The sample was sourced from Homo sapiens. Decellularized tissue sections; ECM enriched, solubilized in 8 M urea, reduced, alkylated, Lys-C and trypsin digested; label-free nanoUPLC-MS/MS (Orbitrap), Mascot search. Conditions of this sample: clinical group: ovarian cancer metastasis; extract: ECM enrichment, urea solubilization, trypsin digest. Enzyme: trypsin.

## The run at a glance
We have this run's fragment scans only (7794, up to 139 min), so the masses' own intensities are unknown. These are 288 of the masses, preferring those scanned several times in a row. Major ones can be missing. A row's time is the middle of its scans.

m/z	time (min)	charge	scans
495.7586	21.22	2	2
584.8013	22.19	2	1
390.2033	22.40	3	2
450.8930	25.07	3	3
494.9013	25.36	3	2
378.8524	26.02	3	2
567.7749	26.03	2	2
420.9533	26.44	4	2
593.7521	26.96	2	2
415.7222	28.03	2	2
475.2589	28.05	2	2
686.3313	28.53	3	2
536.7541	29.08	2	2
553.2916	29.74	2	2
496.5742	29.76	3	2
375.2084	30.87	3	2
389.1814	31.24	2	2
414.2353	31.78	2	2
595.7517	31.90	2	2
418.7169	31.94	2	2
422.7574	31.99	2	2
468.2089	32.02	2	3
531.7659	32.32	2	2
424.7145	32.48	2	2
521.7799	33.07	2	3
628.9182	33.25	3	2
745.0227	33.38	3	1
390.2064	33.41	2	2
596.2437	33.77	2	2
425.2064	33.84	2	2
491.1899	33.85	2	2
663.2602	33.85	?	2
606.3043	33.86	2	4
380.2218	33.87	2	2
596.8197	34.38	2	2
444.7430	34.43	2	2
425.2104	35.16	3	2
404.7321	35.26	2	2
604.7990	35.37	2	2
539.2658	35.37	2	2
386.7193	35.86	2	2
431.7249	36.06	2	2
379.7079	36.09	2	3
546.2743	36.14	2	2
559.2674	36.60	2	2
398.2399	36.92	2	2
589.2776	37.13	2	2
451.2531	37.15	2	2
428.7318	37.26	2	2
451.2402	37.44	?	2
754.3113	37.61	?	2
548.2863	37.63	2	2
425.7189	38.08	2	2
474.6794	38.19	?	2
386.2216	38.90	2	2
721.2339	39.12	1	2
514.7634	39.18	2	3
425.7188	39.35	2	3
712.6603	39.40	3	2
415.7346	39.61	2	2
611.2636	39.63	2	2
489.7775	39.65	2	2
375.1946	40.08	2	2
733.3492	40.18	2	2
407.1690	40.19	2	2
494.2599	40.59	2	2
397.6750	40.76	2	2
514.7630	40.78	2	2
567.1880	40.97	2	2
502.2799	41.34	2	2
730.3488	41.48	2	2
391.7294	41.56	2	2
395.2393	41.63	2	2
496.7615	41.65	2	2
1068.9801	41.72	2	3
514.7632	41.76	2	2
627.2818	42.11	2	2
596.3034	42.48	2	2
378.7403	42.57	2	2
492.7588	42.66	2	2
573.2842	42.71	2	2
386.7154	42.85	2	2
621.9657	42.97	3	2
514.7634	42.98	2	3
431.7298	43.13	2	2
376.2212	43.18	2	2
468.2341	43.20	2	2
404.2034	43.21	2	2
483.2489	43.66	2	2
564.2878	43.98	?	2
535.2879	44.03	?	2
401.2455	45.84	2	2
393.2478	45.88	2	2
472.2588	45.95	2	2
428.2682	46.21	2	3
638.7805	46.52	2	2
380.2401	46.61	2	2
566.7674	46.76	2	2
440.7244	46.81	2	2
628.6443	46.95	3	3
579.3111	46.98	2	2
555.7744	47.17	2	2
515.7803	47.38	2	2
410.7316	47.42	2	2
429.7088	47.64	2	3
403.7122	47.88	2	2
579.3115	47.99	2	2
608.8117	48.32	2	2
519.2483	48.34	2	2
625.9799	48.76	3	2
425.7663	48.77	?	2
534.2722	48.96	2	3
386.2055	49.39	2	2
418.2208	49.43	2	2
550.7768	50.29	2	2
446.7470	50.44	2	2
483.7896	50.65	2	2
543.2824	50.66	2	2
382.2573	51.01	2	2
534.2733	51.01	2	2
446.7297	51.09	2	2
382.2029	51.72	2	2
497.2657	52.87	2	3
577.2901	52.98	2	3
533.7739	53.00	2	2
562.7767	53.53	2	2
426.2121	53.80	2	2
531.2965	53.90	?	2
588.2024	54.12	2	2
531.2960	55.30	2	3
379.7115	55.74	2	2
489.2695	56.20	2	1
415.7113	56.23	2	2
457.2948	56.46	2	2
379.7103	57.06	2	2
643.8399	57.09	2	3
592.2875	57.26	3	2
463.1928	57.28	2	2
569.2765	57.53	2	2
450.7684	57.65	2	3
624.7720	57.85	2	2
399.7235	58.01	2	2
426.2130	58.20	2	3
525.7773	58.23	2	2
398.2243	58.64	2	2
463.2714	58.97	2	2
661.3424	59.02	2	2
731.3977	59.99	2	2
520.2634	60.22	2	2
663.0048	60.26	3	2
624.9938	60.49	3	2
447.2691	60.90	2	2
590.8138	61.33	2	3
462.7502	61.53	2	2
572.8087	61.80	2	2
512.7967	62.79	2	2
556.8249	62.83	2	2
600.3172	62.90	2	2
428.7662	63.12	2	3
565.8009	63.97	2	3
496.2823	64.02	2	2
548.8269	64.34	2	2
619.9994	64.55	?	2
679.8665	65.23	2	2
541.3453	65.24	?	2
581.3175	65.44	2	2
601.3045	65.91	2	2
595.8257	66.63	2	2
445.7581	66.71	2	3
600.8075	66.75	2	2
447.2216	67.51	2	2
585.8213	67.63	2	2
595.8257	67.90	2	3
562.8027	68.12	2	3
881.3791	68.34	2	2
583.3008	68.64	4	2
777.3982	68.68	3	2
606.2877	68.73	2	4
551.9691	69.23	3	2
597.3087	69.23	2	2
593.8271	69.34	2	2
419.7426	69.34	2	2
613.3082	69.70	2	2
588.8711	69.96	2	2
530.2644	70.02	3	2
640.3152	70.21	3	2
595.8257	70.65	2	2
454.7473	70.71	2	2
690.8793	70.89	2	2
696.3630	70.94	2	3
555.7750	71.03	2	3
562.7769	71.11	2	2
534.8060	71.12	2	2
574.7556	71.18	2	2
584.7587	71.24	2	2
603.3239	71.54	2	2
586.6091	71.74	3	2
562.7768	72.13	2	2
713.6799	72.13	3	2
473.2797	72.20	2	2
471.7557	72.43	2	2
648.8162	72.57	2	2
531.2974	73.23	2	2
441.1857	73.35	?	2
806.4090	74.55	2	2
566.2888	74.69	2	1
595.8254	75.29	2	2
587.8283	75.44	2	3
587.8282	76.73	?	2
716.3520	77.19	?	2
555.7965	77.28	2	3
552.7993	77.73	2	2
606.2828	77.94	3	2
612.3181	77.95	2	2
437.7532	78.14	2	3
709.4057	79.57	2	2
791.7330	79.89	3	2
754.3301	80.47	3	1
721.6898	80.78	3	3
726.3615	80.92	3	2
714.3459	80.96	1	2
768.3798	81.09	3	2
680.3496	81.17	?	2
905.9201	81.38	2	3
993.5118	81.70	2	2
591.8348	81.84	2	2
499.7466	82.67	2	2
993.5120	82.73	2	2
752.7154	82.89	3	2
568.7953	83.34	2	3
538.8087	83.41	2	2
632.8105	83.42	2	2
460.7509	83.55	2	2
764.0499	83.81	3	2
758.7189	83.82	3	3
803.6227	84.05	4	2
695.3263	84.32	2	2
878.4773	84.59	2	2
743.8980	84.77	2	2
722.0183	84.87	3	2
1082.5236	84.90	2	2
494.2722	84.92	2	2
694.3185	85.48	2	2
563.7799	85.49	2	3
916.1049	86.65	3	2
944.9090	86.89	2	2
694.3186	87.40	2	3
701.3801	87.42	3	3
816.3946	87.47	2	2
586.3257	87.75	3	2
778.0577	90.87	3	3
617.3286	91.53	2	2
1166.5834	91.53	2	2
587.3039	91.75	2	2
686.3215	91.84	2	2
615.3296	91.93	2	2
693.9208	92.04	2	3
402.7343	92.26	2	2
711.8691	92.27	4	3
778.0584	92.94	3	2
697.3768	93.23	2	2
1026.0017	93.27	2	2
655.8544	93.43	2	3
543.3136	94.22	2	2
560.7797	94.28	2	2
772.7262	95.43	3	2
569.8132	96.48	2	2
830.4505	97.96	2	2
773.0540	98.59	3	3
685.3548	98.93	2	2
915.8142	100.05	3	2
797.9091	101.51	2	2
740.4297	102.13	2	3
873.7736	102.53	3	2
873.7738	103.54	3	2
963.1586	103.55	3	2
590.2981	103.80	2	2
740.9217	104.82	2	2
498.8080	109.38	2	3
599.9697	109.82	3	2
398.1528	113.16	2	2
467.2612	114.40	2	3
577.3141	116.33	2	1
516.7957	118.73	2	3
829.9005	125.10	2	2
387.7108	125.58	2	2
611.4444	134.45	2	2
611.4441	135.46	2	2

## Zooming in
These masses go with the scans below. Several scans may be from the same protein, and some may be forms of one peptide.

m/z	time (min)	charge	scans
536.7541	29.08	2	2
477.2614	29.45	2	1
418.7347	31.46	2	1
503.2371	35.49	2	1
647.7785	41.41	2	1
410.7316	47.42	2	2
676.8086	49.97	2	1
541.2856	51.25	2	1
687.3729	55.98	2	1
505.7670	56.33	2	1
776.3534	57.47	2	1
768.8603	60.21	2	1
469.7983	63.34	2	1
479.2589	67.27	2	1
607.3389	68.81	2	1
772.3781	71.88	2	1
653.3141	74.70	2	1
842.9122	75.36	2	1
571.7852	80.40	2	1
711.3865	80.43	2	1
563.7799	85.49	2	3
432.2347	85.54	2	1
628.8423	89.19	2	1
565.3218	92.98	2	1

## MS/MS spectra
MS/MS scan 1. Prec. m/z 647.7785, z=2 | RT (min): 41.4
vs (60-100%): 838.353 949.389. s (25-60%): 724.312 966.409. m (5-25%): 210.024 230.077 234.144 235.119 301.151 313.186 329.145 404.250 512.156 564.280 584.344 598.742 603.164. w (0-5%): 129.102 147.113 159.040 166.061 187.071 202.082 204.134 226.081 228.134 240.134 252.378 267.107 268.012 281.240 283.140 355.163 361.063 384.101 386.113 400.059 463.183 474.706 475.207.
Ion assignments:
147.113 y1 +K
234.144 y2 +S
404.250 y4 +GI
564.280 y5 +C(+57.02)
724.312 y6 +C(+57.02)
838.353 y7 +N
966.409 y8 +Q
159.040 b1 +(+43.01)-D
230.077 b2 +A
329.145 b3 +V
129.102 y1-H2O
949.389 y8-NH3
474.706 y8-H2O^2
202.082 a2
301.151 a3
228.134 internal VQ
Suggested sequence: (+43.01)-DAVQNC(+57.02)C(+57.02)GISK
ID confidence: strong
Protein: Cartilage intermediate layer protein 1 (CILP, O75339)

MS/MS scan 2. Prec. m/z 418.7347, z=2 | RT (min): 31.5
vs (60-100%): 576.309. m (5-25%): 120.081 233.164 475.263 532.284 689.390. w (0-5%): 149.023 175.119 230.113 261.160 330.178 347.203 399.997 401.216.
Ion assignments:
175.119 y1 +R
347.203 y3 +TA
475.263 y4 +Q
576.309 y5 +T
689.390 y6 +I
261.160 b2 +FI
330.178 y3-NH3
233.164 a2
230.113 internal TQ
120.081 immonium F
Suggested sequence: FITQTAR
ID confidence: very strong
Protein: Schlafen family member 5 (SLFN5, Q08AF3)

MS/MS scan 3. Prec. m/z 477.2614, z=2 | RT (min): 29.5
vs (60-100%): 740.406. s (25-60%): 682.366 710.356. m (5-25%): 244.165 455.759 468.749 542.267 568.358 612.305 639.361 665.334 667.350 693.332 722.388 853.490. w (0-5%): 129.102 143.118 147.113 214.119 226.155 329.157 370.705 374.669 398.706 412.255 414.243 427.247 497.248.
Ion assignments:
147.113 y1 +K
244.165 y2 +P
412.255 y4 +PA
568.358 y5 +R
740.406 y7 +GD
370.705 y7^2
853.490 y8 +L
427.247 y8^2
214.119 b2 +(+43.01)-GL
542.267 b5 +GDR
710.356 b7 +PA
129.102 y1-H2O
226.155 y2-H2O
722.388 y7-H2O
693.332 b7-NH3
682.366 a7
468.749 p-NH3^2
329.157 internal GDR
Suggested sequence: (+43.01)-GLGDRPAPK
ID confidence: strong
Protein: ATPase family AAA domain-containing protein 3A (ATAD3A, Q9NVI7) (or a close relative)

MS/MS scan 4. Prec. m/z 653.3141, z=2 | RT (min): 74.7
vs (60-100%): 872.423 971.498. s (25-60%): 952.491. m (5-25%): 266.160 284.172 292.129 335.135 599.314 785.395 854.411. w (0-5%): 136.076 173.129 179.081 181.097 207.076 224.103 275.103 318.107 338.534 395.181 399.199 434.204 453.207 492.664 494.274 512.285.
Ion assignments:
284.172 y2 +HK
399.199 y3 +D
512.285 y4 +L
599.314 y5 +S
785.395 y6 +W
872.423 y7 +S
971.498 y8 +V
207.076 b1 +(+43.01)-Y
335.135 b2 +Q
434.204 b3 +V
266.160 y2-H2O
494.274 y4-H2O
854.411 y7-H2O
318.107 b2-NH3
179.081 a1
453.207 internal SLDH
136.076 immonium Y
Suggested sequence: (+43.01)-YQVSWSLDHK
ID confidence: strong
Protein: Translocon-associated protein subunit delta (SSR4, P51571)

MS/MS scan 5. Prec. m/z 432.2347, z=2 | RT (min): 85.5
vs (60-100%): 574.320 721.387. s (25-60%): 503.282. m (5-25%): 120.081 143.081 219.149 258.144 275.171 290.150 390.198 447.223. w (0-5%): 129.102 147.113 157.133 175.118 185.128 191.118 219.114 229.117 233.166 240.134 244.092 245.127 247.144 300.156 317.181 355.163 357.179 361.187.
Ion assignments:
147.113 y1 +K
275.171 y2 +Q
390.198 y3 +D
503.282 y4 +L
574.320 y5 +A
721.387 y6 +F
143.081 b1 +(+43.01)-V
290.150 b2 +F
361.187 b3 +A
129.102 y1-H2O
258.144 y2-NH3
157.133 internal AL-CO
185.128 internal AL
191.118 internal FA-CO
219.114 internal FA
229.117 internal LD
244.092 internal DQ
300.156 internal ALD
357.179 internal LDQ
447.223 internal FALD
120.081 immonium F
Suggested sequence: (+43.01)-VFALDQK
ID confidence: moderate
Protein: Complement C4-B (C4B, P0C0L5) (or a close relative), if the peptide is right

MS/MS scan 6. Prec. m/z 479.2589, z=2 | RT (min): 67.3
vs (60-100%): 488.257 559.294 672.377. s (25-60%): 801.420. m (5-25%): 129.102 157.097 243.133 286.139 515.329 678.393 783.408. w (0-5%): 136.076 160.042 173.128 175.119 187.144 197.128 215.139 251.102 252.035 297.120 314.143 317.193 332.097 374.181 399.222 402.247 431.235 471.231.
Ion assignments:
175.119 y1 +R
431.235 y4 +GAQ
559.294 y5 +Q
672.377 y6 +L
801.420 y7 +E
157.097 b1 +(+43.01)-L
286.139 b2 +E
399.222 b3 +L
129.102 a1
215.139 internal EL-CO
243.133 internal EL
Suggested sequence: (+43.01)-LELQGAQR
ID confidence: weak
Lower-ranked matches: (+43.01)-LEQLGAQR, very weak

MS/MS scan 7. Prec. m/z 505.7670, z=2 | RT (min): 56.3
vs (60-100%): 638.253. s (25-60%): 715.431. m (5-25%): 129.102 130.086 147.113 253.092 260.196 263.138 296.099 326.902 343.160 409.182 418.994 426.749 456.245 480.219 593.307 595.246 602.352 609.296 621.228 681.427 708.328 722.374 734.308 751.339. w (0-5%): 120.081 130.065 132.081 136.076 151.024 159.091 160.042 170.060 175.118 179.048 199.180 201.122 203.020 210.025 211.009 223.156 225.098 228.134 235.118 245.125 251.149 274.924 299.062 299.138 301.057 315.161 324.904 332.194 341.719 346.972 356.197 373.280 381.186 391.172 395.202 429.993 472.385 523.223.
Ion assignments:
147.113 y1 +K
260.196 y2 +I
373.280 y3 +I
602.352 y5 +ND
715.431 y6 +I
426.749 y7^2 +H
296.099 b2 +(+43.01)-DH
409.182 b3 +I
523.223 b4 +N
638.253 b5 +D
751.339 b6 +I
129.102 y1-H2O
130.086 y1-NH3
391.172 b3-H2O
621.228 b5-NH3
734.308 b6-NH3
381.186 a3
223.156 internal HI-CO
228.134 internal IN
251.149 internal HI
343.160 internal IND
456.245 internal INDI
480.219 internal HIND
Suggested sequence: (+43.01)-DHINDIIK
ID confidence: strong
Protein: Ras GTPase-activating-like protein IQGAP1 (IQGAP1, P46940)

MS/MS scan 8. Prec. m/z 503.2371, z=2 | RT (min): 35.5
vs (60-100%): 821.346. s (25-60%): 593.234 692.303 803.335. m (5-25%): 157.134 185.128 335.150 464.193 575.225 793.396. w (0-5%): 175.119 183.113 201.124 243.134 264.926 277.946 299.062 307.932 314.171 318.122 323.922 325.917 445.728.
Ion assignments:
175.119 y1 +R
335.150 y2 +C(+57.02)
464.193 y3 +E
593.234 y4 +E
692.303 y5 +V
821.346 y6 +E
185.128 b2 +AL
314.171 b3 +E
318.122 y2-NH3
575.225 y4-H2O
803.335 y6-H2O
157.134 a2
243.134 internal LE
Suggested sequence: ALEVEEC(+57.02)R
ID confidence: very strong
Protein: Basement membrane-specific heparan sulfate proteoglycan core protein (HSPG2, P98160)

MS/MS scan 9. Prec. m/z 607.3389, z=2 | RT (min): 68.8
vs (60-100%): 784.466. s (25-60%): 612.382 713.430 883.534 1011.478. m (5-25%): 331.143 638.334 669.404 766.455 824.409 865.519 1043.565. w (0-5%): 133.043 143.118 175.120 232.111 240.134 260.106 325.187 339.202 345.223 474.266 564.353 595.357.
Ion assignments:
175.120 y1 +R
612.382 y5
713.430 y6 +T
784.466 y7 +A
883.534 y8 +V
1043.565 y9 +C(+57.02)
331.143 b3 +GLC(+57.02)
595.357 y5-NH3
766.455 y7-H2O
865.519 y8-H2O
143.118 a2
232.111 internal C(+57.02)V-CO
260.106 internal C(+57.02)V
325.187 internal PVQ
133.043 immonium C(cam)
Suggested sequence: GLC(+57.02)VATPVQLR
ID confidence: very strong
Protein: Complement C4-B (C4B, P0C0L5) (or a close relative)

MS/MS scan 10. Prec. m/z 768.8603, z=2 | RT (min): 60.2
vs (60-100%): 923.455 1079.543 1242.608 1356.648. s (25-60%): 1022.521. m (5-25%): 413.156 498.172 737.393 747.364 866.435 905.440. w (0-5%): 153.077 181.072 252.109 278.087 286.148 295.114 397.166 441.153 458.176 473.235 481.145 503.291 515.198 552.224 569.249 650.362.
Ion assignments:
503.291 y4
650.362 y5 +F
737.393 y6 +S
866.435 y7 +E
923.455 y8 +G
1022.521 y9 +V
1079.543 y10 +G
1242.608 y11 +Y
1356.648 y12 +N
181.072 b1 +(+43.01)-H
295.114 b2 +N
458.176 b3 +Y
515.198 b4 +G
286.148 y2-NH3
905.440 y8-H2O
278.087 b2-NH3
441.153 b3-NH3
498.172 b4-NH3
153.077 a1
Suggested sequence: (+43.01)-HNYGVGESFTVQR
ID confidence: strong
Protein: HLA class II histocompatibility antigen, DR beta 5 chain (HLA-DRB5, Q30154) (or a close relative)

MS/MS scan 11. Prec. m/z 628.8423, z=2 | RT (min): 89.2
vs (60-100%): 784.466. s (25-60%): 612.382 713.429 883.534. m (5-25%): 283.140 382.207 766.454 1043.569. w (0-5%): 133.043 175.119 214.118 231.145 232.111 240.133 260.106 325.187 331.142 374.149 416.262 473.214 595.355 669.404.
Against scan 9, this peptide measures about 43.01 Da heavier. Recurring here: scan 9's y1, y5, y6, y7, y8 and y9. Shifted by that mass: scan 9's b3 to 374.149.
Ion assignments:
175.119 y1 +R
416.262 y3 +QL
612.382 y5 +PV
713.429 y6 +T
784.466 y7 +A
883.534 y8 +V
1043.569 y9 +C(+57.02)
214.118 b2 +(+43.01)-GL
374.149 b3 +C(+57.02)
473.214 b4 +V
595.355 y5-NH3
766.454 y7-H2O
232.111 internal C(+57.02)V-CO
260.106 internal C(+57.02)V
325.187 internal PVQ
331.142 internal C(+57.02)VA
133.043 immonium C(cam)
Suggested sequence: (+43.01)-GLC(+57.02)VATPVQLR
ID confidence: strong
Protein: Complement C4-B (C4B, P0C0L5) (or a close relative)

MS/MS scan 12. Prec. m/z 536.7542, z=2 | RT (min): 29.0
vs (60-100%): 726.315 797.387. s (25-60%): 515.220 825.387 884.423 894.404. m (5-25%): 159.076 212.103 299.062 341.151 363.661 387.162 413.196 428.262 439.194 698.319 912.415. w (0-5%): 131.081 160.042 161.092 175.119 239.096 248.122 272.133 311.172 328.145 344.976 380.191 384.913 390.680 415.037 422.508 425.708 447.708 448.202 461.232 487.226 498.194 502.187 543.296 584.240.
Ion assignments:
161.092 y2 +AA
248.122 y3 +S
461.232 y5 +NV
272.133 b2 +DR
387.162 b3 +D
515.220 b4 +Q
726.315 b6 +PN
363.661 b6^2
825.387 b7 +V
413.196 b7^2
912.415 b8 +S
498.194 b4-NH3
894.404 b8-H2O
447.708 b8-H2O^2
448.202 b8-NH3^2
487.226 a4
698.319 a6
797.387 a7
884.423 a8
131.081 internal SA-CO
159.076 internal SA
212.103 internal PN
311.172 internal PNV
Suggested sequence: DRDQPNVSAA
ID confidence: very strong
Protein: Cartilage intermediate layer protein 1 (CILP, O75339)

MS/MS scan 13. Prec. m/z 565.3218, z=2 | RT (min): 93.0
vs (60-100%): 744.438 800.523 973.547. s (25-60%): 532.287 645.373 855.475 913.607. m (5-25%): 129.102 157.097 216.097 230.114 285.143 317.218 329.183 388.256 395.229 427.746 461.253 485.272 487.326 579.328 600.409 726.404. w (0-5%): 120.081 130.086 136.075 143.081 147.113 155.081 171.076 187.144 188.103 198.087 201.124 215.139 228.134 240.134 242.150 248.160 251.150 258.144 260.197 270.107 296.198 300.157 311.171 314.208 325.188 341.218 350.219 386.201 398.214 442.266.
Ion assignments:
147.113 y1 +K
248.160 y2 +T
395.229 y3 +F
532.287 y4 +H
645.373 y5 +L
744.438 y6 +V
973.547 y8 +TQ
157.097 b1 +(+43.01)-I
258.144 b2 +T
386.201 b3 +Q
485.272 b4 +V
130.086 y1-NH3
855.475 y7-NH3
427.746 y7-H2O^2
240.134 b2-H2O
129.102 a1
228.134 internal QV
230.114 internal TQ
251.150 internal LH
311.171 internal TQV-H2O
329.183 internal TQV
341.218 internal QVL
350.219 internal VLH
442.266 internal TQVL
120.081 immonium F
Suggested sequence: (+43.01)-ITQVLHFTK
ID confidence: strong
Protein: Complement C4-B (C4B, P0C0L5) (or a close relative)

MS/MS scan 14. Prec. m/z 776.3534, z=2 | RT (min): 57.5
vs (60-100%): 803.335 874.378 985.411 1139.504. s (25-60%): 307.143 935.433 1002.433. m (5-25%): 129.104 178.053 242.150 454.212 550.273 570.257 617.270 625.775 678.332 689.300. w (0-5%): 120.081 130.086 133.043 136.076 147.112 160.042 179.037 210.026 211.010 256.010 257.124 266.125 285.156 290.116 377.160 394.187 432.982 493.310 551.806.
Ion assignments:
147.112 y1 +K
307.143 y2 +C(+57.02)
454.212 y3 +F
617.270 y4 +Y
803.335 y6 +GE
874.378 y7 +A
1002.433 y8 +Q
1139.504 y9 +H
570.257 y9^2
285.156 b2 +(+43.01)-LQ
550.273 b4 +QH
678.332 b5 +Q
935.433 b8 +AGE
130.086 y1-NH3
290.116 y2-NH3
985.411 y8-NH3
689.300 y11-H2O^2
129.104 a1
257.124 internal QQ
266.125 internal QH
120.081 immonium F
133.043 immonium C(cam)
136.076 immonium Y
Suggested sequence: (+43.01)-LQQHQAGEYFC(+57.02)K
ID confidence: strong
Protein: Cartilage intermediate layer protein 1 (CILP, O75339)

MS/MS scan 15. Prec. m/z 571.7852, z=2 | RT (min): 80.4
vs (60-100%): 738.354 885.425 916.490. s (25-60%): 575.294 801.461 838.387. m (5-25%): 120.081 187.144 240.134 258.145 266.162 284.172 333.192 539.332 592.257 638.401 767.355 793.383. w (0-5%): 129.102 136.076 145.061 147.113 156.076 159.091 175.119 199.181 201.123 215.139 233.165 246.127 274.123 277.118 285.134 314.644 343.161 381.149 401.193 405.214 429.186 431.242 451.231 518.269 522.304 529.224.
Ion assignments:
147.113 y1 +K
284.172 y2 +H
431.242 y3 +F
518.269 y4 +S
575.294 y5 +G
738.354 y6 +Y
885.425 y7 +F
145.061 b1 +(+43.01)-T
258.145 b2 +L
405.214 b3 +F
129.102 y1-H2O
266.162 y2-H2O
240.134 b2-H2O
285.134 internal FH
429.186 internal GSFH
120.081 immonium F
136.076 immonium Y
Suggested sequence: (+43.01)-TLFYGSFHK
ID confidence: strong
Protein: Collagen alpha-1(XII) chain (COL12A1, Q99715)

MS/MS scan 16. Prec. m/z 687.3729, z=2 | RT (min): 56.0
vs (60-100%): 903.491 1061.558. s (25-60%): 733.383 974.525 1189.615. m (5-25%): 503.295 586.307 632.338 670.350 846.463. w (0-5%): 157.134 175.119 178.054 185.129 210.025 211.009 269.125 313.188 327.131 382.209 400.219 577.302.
Ion assignments:
175.119 y1 +R
503.295 y4 +TLN
632.338 y5 +E
733.383 y6 +T
846.463 y7 +L
903.491 y8 +G
974.525 y9 +A
1061.558 y10 +S
1189.615 y11 +Q
185.129 b2 +AI
313.188 b3 +Q
400.219 b4 +S
586.307 y11-H2O^2
382.209 b4-H2O
157.134 a2
Suggested sequence: AIQSAGLTETLNR
ID confidence: very strong
Protein: Transforming growth factor-beta-induced protein ig-h3 (TGFBI, Q15582)

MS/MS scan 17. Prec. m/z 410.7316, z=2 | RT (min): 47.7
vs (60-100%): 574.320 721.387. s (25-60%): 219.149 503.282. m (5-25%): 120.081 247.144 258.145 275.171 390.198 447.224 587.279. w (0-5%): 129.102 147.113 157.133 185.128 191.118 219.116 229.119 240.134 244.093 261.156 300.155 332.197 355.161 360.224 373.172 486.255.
Ion assignments:
147.113 y1 +K
275.171 y2 +Q
390.198 y3 +D
503.282 y4 +L
574.320 y5 +A
721.387 y6 +F
247.144 b2 +VF
129.102 y1-H2O
258.145 y2-NH3
373.172 y3-NH3
486.255 y4-NH3
219.149 a2
157.133 internal AL-CO
185.128 internal AL
229.119 internal LD
244.093 internal DQ
300.155 internal ALD
332.197 internal FAL
447.224 internal FALD
120.081 immonium F
Suggested sequence: VFALDQK
ID confidence: very strong
Protein: Complement C4-B (C4B, P0C0L5) (or a close relative)

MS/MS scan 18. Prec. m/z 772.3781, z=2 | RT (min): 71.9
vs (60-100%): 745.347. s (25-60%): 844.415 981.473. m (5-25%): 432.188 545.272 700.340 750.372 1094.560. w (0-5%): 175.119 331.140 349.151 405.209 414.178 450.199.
Ion assignments:
175.119 y1 +R
405.209 y3 +TE
745.347 y6 +PQD
844.415 y7 +V
981.473 y8 +H
1094.560 y9 +L
349.151 b3 +(+43.01)-GTF
450.199 b4 +T
700.340 b6 +LH
331.140 b3-H2O
432.188 b4-H2O
545.272 b5-H2O
Suggested sequence: (+43.01)-GTFTLHVPQDTER
ID confidence: strong
Protein: Cartilage intermediate layer protein 1 (CILP, O75339)

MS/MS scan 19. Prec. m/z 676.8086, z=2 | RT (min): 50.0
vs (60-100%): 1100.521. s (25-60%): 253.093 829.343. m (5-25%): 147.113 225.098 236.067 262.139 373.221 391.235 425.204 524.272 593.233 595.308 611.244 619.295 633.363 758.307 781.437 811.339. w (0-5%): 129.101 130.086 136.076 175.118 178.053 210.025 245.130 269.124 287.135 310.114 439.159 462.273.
Ion assignments:
147.113 y1 +K
262.139 y2 +D
425.204 y3 +Y
524.272 y4 +V
595.308 y5 +A
1100.521 y10
619.295 y11^2 +H
253.093 b2 +DH
310.114 b3 +G
439.159 b4 +E
611.244 b6 +TA
758.307 b7 +F
829.343 b8 +A
129.101 y1-H2O
130.086 y1-NH3
593.233 b6-H2O
811.339 b8-H2O
225.098 a2
136.076 immonium Y
Suggested sequence: DHGETAFAVYDK
ID confidence: very strong
Protein: Tenascin (TNC, P24821)

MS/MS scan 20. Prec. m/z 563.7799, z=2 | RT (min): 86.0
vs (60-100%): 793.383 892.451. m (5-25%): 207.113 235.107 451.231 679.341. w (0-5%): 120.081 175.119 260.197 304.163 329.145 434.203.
Ion assignments: none
Suggested sequence: no peptide assigned

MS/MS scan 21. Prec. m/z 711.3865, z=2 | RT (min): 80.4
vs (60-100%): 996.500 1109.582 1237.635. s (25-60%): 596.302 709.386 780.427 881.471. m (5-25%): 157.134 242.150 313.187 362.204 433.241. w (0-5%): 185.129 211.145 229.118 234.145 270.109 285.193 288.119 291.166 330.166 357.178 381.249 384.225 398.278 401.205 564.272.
Ion assignments:
234.145 y2 +SK
291.166 y3 +G
362.204 y4 +A
433.241 y5 +A
596.302 y6 +Y
709.386 y7 +L
780.427 y8 +A
881.471 y9 +T
996.500 y10 +D
1109.582 y11 +L
1237.635 y13 +GA
185.129 b2 +AL
242.150 b3 +G
313.187 b4 +A
157.134 a2
285.193 a4
229.118 internal LD
270.109 internal DTA-H2O
288.119 internal DTA
330.166 internal LDT
357.178 internal GALD
401.205 internal ALDT
Suggested sequence: ALGALDTALYAAGSK
ID confidence: very strong
Protein: Complement C4-B (C4B, P0C0L5) (or a close relative)

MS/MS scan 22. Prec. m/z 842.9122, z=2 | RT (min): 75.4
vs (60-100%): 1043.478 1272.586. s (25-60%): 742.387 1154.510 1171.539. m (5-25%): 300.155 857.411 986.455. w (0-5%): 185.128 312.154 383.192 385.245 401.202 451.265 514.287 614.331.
Ion assignments:
451.265 y3 +YLR
614.331 y4 +Y
742.387 y5 +Q
857.411 y6 +D
986.455 y7 +E
1043.478 y8 +G
1171.539 y9 +Q
1272.586 y10 +T
185.128 b2 +LA
300.155 b3 +N(+0.98)
514.287 b5 +LT
1154.510 y9-NH3
401.202 internal AN(+0.98)LT
Suggested sequence: LAN(+0.98)LTQGEDQYYLR
ID confidence: very strong
Protein: Clusterin (CLU, P10909)

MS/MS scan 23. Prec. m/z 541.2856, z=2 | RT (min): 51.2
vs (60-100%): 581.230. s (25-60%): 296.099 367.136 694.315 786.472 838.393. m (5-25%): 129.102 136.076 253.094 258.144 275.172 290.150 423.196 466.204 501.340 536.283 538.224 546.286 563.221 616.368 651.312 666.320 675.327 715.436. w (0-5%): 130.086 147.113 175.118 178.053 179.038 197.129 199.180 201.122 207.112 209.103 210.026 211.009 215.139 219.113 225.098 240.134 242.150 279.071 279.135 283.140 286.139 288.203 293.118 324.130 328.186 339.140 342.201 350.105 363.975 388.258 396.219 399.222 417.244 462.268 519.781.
Ion assignments:
147.113 y1 +K
275.172 y2 +Q
388.258 y3 +I
501.340 y4 +L
616.368 y5 +D
715.436 y6 +V
786.472 y7 +A
462.268 y8^2 +H
296.099 b2 +(+43.01)-DH
367.136 b3 +A
466.204 b4 +V
581.230 b5 +D
694.315 b6 +L
129.102 y1-H2O
130.086 y1-NH3
258.144 y2-NH3
563.221 b5-H2O
339.140 a3
666.320 a6
209.103 internal HA
242.150 internal IQ
286.139 internal AVD
328.186 internal VDL
342.201 internal DLI
399.222 internal AVDL
423.196 internal HAVD
Suggested sequence: (+43.01)-DHAVDLIQK
ID confidence: strong
Protein: Complement C4-B (C4B, P0C0L5) (or a close relative)

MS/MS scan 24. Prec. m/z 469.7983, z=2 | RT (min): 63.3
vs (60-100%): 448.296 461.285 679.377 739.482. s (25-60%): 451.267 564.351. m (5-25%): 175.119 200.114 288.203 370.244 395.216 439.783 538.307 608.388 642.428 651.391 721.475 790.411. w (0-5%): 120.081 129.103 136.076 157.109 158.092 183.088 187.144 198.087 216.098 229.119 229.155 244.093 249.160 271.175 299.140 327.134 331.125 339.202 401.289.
Ion assignments:
175.119 y1 +R
288.203 y2 +L
401.289 y3 +L
642.428 y6 +GAL
739.482 y7 +P
370.244 y7^2
200.114 b1 +(+43.01)-R
538.307 b5
651.391 b6 +L
157.109 y1-H2O
158.092 y1-NH3
271.175 y2-NH3
461.285 p-NH3^2
339.202 internal PGAL
Suggested sequence: (+43.01)-RPGALLLR
ID confidence: strong
Protein: Tapasin (TAPBP, O15533)

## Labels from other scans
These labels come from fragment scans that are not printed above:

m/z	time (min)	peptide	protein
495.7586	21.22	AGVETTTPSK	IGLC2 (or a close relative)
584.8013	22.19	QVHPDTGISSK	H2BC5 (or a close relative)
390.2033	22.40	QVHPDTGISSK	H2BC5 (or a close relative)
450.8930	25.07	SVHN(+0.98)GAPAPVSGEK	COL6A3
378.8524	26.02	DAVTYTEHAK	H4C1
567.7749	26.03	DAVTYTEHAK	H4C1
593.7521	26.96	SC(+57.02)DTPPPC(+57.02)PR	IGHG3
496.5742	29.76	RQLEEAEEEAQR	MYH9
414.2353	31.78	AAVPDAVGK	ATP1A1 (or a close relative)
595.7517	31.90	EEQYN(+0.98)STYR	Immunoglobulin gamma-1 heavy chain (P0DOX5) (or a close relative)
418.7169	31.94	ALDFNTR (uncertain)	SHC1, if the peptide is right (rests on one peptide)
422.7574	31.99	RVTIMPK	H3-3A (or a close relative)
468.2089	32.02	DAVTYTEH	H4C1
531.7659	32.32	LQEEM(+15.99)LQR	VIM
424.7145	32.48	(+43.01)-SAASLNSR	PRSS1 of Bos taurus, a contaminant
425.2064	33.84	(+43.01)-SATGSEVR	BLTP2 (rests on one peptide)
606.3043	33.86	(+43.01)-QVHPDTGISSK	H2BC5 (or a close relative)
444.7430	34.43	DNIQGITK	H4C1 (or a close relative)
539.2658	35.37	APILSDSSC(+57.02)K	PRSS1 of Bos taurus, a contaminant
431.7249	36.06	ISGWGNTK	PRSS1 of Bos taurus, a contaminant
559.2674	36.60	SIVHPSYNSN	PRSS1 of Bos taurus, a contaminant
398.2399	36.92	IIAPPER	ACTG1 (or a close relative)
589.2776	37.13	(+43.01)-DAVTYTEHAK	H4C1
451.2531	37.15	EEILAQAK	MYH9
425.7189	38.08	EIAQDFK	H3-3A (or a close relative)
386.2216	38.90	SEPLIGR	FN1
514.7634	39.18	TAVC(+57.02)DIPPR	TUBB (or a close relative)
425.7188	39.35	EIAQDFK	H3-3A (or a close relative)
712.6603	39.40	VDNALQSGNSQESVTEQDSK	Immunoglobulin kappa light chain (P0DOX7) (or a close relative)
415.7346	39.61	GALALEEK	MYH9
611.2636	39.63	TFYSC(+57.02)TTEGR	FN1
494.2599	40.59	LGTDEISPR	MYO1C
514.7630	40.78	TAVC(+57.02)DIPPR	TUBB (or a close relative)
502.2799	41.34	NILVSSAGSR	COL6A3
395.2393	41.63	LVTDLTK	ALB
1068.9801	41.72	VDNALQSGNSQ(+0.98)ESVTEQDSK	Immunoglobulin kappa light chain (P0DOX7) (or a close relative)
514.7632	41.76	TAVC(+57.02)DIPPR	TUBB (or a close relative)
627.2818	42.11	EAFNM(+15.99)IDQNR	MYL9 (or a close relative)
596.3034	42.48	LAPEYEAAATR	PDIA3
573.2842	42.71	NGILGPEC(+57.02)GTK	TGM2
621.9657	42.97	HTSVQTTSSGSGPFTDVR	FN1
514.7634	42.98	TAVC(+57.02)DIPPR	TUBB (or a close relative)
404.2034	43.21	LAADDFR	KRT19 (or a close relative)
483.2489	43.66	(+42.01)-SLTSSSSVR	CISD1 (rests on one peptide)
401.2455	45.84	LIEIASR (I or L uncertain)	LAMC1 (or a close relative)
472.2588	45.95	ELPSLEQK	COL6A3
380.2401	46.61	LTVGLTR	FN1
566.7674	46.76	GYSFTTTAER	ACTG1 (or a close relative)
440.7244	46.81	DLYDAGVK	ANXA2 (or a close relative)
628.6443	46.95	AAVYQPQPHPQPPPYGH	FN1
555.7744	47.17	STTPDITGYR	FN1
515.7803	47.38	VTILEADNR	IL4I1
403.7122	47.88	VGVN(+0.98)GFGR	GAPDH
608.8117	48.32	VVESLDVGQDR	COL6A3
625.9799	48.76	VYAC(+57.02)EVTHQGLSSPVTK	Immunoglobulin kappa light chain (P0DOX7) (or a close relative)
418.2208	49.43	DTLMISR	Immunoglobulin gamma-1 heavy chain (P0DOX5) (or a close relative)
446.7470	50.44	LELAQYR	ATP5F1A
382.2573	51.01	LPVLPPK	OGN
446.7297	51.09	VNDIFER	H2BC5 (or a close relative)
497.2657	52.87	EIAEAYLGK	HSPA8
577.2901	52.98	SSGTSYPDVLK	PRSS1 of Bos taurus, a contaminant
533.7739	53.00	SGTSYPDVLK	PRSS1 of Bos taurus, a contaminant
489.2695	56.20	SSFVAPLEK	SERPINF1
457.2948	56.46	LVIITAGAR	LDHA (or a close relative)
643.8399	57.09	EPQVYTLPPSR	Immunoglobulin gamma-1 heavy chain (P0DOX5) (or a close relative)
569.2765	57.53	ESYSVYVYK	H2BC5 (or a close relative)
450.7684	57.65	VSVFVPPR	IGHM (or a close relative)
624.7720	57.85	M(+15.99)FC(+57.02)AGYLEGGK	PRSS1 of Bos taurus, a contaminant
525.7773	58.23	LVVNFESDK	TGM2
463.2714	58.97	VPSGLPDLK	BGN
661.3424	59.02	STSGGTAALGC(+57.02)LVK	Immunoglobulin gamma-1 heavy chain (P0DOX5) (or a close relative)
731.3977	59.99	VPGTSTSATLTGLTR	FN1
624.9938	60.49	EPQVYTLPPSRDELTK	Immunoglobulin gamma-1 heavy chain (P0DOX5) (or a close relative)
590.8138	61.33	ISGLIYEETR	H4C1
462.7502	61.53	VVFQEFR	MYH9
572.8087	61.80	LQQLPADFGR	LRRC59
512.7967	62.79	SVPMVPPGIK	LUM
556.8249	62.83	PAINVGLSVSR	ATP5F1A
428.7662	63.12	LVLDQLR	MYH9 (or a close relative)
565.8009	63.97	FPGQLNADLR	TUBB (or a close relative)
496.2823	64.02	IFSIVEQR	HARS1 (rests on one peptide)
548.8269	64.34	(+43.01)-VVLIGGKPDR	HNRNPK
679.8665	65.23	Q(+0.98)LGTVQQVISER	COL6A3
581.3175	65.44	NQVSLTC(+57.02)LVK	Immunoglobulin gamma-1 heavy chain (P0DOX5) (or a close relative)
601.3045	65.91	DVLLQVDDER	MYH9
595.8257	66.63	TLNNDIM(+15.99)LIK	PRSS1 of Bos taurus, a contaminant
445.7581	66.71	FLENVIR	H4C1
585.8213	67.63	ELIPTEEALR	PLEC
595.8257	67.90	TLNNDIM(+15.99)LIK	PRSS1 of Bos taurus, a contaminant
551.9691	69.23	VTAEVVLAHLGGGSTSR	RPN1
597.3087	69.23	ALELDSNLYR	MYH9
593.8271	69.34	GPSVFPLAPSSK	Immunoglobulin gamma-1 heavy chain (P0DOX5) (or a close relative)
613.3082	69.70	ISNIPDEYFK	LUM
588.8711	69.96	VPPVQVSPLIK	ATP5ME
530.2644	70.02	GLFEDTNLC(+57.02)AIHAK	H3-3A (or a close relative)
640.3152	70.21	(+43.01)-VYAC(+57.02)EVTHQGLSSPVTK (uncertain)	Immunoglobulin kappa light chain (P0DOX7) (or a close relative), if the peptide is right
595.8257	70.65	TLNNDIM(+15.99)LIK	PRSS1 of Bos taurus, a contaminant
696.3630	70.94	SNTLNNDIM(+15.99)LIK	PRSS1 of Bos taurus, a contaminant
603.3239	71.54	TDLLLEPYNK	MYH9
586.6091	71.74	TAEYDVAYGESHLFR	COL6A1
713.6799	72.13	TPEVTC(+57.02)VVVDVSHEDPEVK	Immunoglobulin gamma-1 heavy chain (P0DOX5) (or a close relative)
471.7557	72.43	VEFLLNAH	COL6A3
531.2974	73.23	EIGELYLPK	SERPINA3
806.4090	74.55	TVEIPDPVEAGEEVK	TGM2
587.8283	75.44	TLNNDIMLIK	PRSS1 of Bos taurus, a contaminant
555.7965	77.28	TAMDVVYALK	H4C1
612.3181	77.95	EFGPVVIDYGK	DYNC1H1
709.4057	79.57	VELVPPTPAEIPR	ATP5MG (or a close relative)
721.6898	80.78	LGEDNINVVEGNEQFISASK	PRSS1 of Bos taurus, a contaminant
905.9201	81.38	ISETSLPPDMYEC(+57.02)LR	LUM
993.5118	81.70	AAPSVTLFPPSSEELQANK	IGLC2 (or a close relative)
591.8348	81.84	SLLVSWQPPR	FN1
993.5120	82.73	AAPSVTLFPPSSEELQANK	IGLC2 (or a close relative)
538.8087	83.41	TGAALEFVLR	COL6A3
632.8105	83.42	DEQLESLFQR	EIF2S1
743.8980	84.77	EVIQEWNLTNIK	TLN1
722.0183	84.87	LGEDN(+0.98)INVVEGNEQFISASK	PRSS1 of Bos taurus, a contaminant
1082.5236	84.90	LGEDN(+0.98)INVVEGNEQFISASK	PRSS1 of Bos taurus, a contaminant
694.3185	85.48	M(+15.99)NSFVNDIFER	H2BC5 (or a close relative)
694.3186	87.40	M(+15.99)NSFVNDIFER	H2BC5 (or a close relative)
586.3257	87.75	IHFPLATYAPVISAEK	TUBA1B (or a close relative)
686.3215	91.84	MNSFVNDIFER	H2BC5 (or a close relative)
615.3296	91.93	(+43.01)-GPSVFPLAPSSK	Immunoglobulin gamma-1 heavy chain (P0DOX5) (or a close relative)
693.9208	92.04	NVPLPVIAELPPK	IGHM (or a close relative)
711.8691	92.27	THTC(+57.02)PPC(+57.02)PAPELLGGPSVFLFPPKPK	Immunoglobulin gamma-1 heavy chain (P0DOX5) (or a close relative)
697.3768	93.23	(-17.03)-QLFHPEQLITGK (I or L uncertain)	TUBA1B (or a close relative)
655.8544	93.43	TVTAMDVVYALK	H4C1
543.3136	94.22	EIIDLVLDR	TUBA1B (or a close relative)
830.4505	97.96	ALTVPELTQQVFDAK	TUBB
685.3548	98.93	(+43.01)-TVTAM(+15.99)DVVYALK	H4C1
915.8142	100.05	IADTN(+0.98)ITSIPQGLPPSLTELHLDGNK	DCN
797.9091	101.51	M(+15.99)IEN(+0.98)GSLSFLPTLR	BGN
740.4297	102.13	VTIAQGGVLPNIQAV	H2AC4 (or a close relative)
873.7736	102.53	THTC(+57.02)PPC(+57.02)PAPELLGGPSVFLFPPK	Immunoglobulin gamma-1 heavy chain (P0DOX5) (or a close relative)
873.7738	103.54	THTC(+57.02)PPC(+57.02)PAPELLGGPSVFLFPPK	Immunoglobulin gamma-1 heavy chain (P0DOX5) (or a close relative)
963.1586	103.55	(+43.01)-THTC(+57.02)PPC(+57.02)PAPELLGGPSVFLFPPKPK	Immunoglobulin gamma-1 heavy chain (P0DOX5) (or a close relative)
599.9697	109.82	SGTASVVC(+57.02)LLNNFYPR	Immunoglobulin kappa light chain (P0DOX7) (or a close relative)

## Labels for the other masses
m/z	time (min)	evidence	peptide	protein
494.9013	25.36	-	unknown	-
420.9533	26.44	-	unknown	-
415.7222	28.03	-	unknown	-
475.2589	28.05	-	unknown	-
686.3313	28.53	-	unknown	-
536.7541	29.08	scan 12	DRDQPNVSAA	CILP
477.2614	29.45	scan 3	(+43.01)-GLGDRPAPK	ATAD3A (or a close relative)
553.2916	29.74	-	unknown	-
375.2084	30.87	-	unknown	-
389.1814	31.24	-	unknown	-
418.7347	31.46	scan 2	FITQTAR	SLFN5
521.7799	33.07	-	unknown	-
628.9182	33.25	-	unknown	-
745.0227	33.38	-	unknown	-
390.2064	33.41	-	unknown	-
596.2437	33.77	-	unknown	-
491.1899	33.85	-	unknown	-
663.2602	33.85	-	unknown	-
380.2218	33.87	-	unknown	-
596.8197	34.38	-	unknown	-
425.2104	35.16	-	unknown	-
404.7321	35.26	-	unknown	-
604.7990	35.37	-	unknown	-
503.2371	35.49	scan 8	ALEVEEC(+57.02)R	HSPG2
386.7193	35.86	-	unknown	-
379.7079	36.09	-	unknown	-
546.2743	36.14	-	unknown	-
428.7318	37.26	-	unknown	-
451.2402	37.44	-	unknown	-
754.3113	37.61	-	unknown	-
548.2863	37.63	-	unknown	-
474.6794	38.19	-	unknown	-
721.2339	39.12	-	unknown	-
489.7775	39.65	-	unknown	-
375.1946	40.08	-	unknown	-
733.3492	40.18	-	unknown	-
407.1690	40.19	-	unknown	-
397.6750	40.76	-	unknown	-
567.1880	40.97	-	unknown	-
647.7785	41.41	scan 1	(+43.01)-DAVQNC(+57.02)C(+57.02)GISK	CILP
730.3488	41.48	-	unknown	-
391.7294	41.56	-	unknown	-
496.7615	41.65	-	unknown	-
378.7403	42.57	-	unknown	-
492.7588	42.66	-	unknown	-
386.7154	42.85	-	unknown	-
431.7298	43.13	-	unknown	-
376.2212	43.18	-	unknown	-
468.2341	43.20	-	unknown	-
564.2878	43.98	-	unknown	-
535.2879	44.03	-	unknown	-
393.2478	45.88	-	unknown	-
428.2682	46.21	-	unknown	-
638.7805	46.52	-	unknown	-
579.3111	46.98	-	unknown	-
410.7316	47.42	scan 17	VFALDQK	C4B (or a close relative)
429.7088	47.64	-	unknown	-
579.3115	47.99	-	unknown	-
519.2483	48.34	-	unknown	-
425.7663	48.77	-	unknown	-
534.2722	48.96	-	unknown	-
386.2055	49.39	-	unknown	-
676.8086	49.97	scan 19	DHGETAFAVYDK	TNC
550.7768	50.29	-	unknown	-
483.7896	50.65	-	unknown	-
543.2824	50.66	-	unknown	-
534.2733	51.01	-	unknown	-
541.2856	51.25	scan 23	(+43.01)-DHAVDLIQK	C4B (or a close relative)
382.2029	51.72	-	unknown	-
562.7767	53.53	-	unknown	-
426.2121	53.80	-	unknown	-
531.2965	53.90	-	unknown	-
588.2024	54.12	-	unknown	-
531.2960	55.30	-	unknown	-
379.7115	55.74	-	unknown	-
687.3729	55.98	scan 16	AIQSAGLTETLNR	TGFBI
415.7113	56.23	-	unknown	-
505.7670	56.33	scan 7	(+43.01)-DHINDIIK	IQGAP1
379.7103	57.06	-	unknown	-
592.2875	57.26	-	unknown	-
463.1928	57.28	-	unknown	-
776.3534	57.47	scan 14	(+43.01)-LQQHQAGEYFC(+57.02)K	CILP
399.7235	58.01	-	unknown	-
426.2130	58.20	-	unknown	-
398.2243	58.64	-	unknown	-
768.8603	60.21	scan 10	(+43.01)-HNYGVGESFTVQR	HLA-DRB5 (or a close relative)
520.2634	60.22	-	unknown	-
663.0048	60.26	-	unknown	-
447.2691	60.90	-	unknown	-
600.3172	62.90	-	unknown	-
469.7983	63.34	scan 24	(+43.01)-RPGALLLR	TAPBP
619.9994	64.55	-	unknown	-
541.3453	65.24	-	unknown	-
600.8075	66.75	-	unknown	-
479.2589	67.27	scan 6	(+43.01)-LELQGAQR (uncertain)	-
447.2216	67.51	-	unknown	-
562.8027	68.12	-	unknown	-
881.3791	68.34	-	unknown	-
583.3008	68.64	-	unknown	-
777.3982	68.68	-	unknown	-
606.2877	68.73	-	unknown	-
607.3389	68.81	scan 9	GLC(+57.02)VATPVQLR	C4B (or a close relative)
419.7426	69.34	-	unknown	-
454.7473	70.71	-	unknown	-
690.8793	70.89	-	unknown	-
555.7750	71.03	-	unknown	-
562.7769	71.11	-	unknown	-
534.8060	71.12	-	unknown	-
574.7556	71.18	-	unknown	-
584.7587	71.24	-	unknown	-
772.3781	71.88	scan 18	(+43.01)-GTFTLHVPQDTER	CILP
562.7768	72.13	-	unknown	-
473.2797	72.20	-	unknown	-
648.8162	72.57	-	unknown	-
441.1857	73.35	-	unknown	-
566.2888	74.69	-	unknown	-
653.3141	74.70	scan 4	(+43.01)-YQVSWSLDHK	SSR4
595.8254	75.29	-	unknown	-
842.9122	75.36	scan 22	LAN(+0.98)LTQGEDQYYLR	CLU
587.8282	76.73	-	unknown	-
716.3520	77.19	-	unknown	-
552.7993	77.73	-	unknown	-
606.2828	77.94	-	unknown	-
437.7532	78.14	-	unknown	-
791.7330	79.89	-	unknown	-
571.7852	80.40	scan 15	(+43.01)-TLFYGSFHK	COL12A1
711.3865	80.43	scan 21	ALGALDTALYAAGSK	C4B (or a close relative)
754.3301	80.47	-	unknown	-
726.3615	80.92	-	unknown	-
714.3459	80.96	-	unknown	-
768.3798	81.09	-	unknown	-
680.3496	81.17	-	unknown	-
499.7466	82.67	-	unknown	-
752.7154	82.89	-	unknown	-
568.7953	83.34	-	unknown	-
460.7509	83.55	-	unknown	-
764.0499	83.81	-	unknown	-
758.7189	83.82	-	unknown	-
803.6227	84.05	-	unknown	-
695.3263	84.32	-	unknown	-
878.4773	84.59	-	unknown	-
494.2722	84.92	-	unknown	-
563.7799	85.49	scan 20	unknown	-
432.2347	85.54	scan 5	(+43.01)-VFALDQK (uncertain)	C4B (or a close relative), if the peptide is right
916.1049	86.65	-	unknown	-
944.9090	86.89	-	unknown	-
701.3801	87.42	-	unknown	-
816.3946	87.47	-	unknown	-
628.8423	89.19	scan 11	(+43.01)-GLC(+57.02)VATPVQLR	C4B (or a close relative)
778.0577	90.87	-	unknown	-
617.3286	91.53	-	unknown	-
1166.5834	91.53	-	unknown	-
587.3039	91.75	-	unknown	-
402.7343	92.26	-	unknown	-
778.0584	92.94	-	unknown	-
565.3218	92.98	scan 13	(+43.01)-ITQVLHFTK	C4B (or a close relative)
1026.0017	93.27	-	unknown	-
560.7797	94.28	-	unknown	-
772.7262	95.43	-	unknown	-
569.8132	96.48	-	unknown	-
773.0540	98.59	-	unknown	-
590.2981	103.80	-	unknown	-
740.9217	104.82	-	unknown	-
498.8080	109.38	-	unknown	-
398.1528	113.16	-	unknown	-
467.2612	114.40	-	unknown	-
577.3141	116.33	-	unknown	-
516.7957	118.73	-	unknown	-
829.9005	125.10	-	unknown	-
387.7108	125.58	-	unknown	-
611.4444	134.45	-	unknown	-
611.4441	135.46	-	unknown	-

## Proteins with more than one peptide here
- Scans 1, 12, 14 and 18: 4 peptides of Cartilage intermediate layer protein 1 (CILP, O75339). These scans cover residues 366-377, 449-459, 524-536 and 995-1004 of its 1184 residues.
- Scans 9, 11, 13, 17, 21 and 23: 5 peptides of Complement C4-B (C4B, P0C0L5). These scans cover residues 160-166, 600-614, 818-828, 1043-1051 and 1647-1655 of its 1744 residues. Each could also come from a close relative. Scan 5 may belong here too.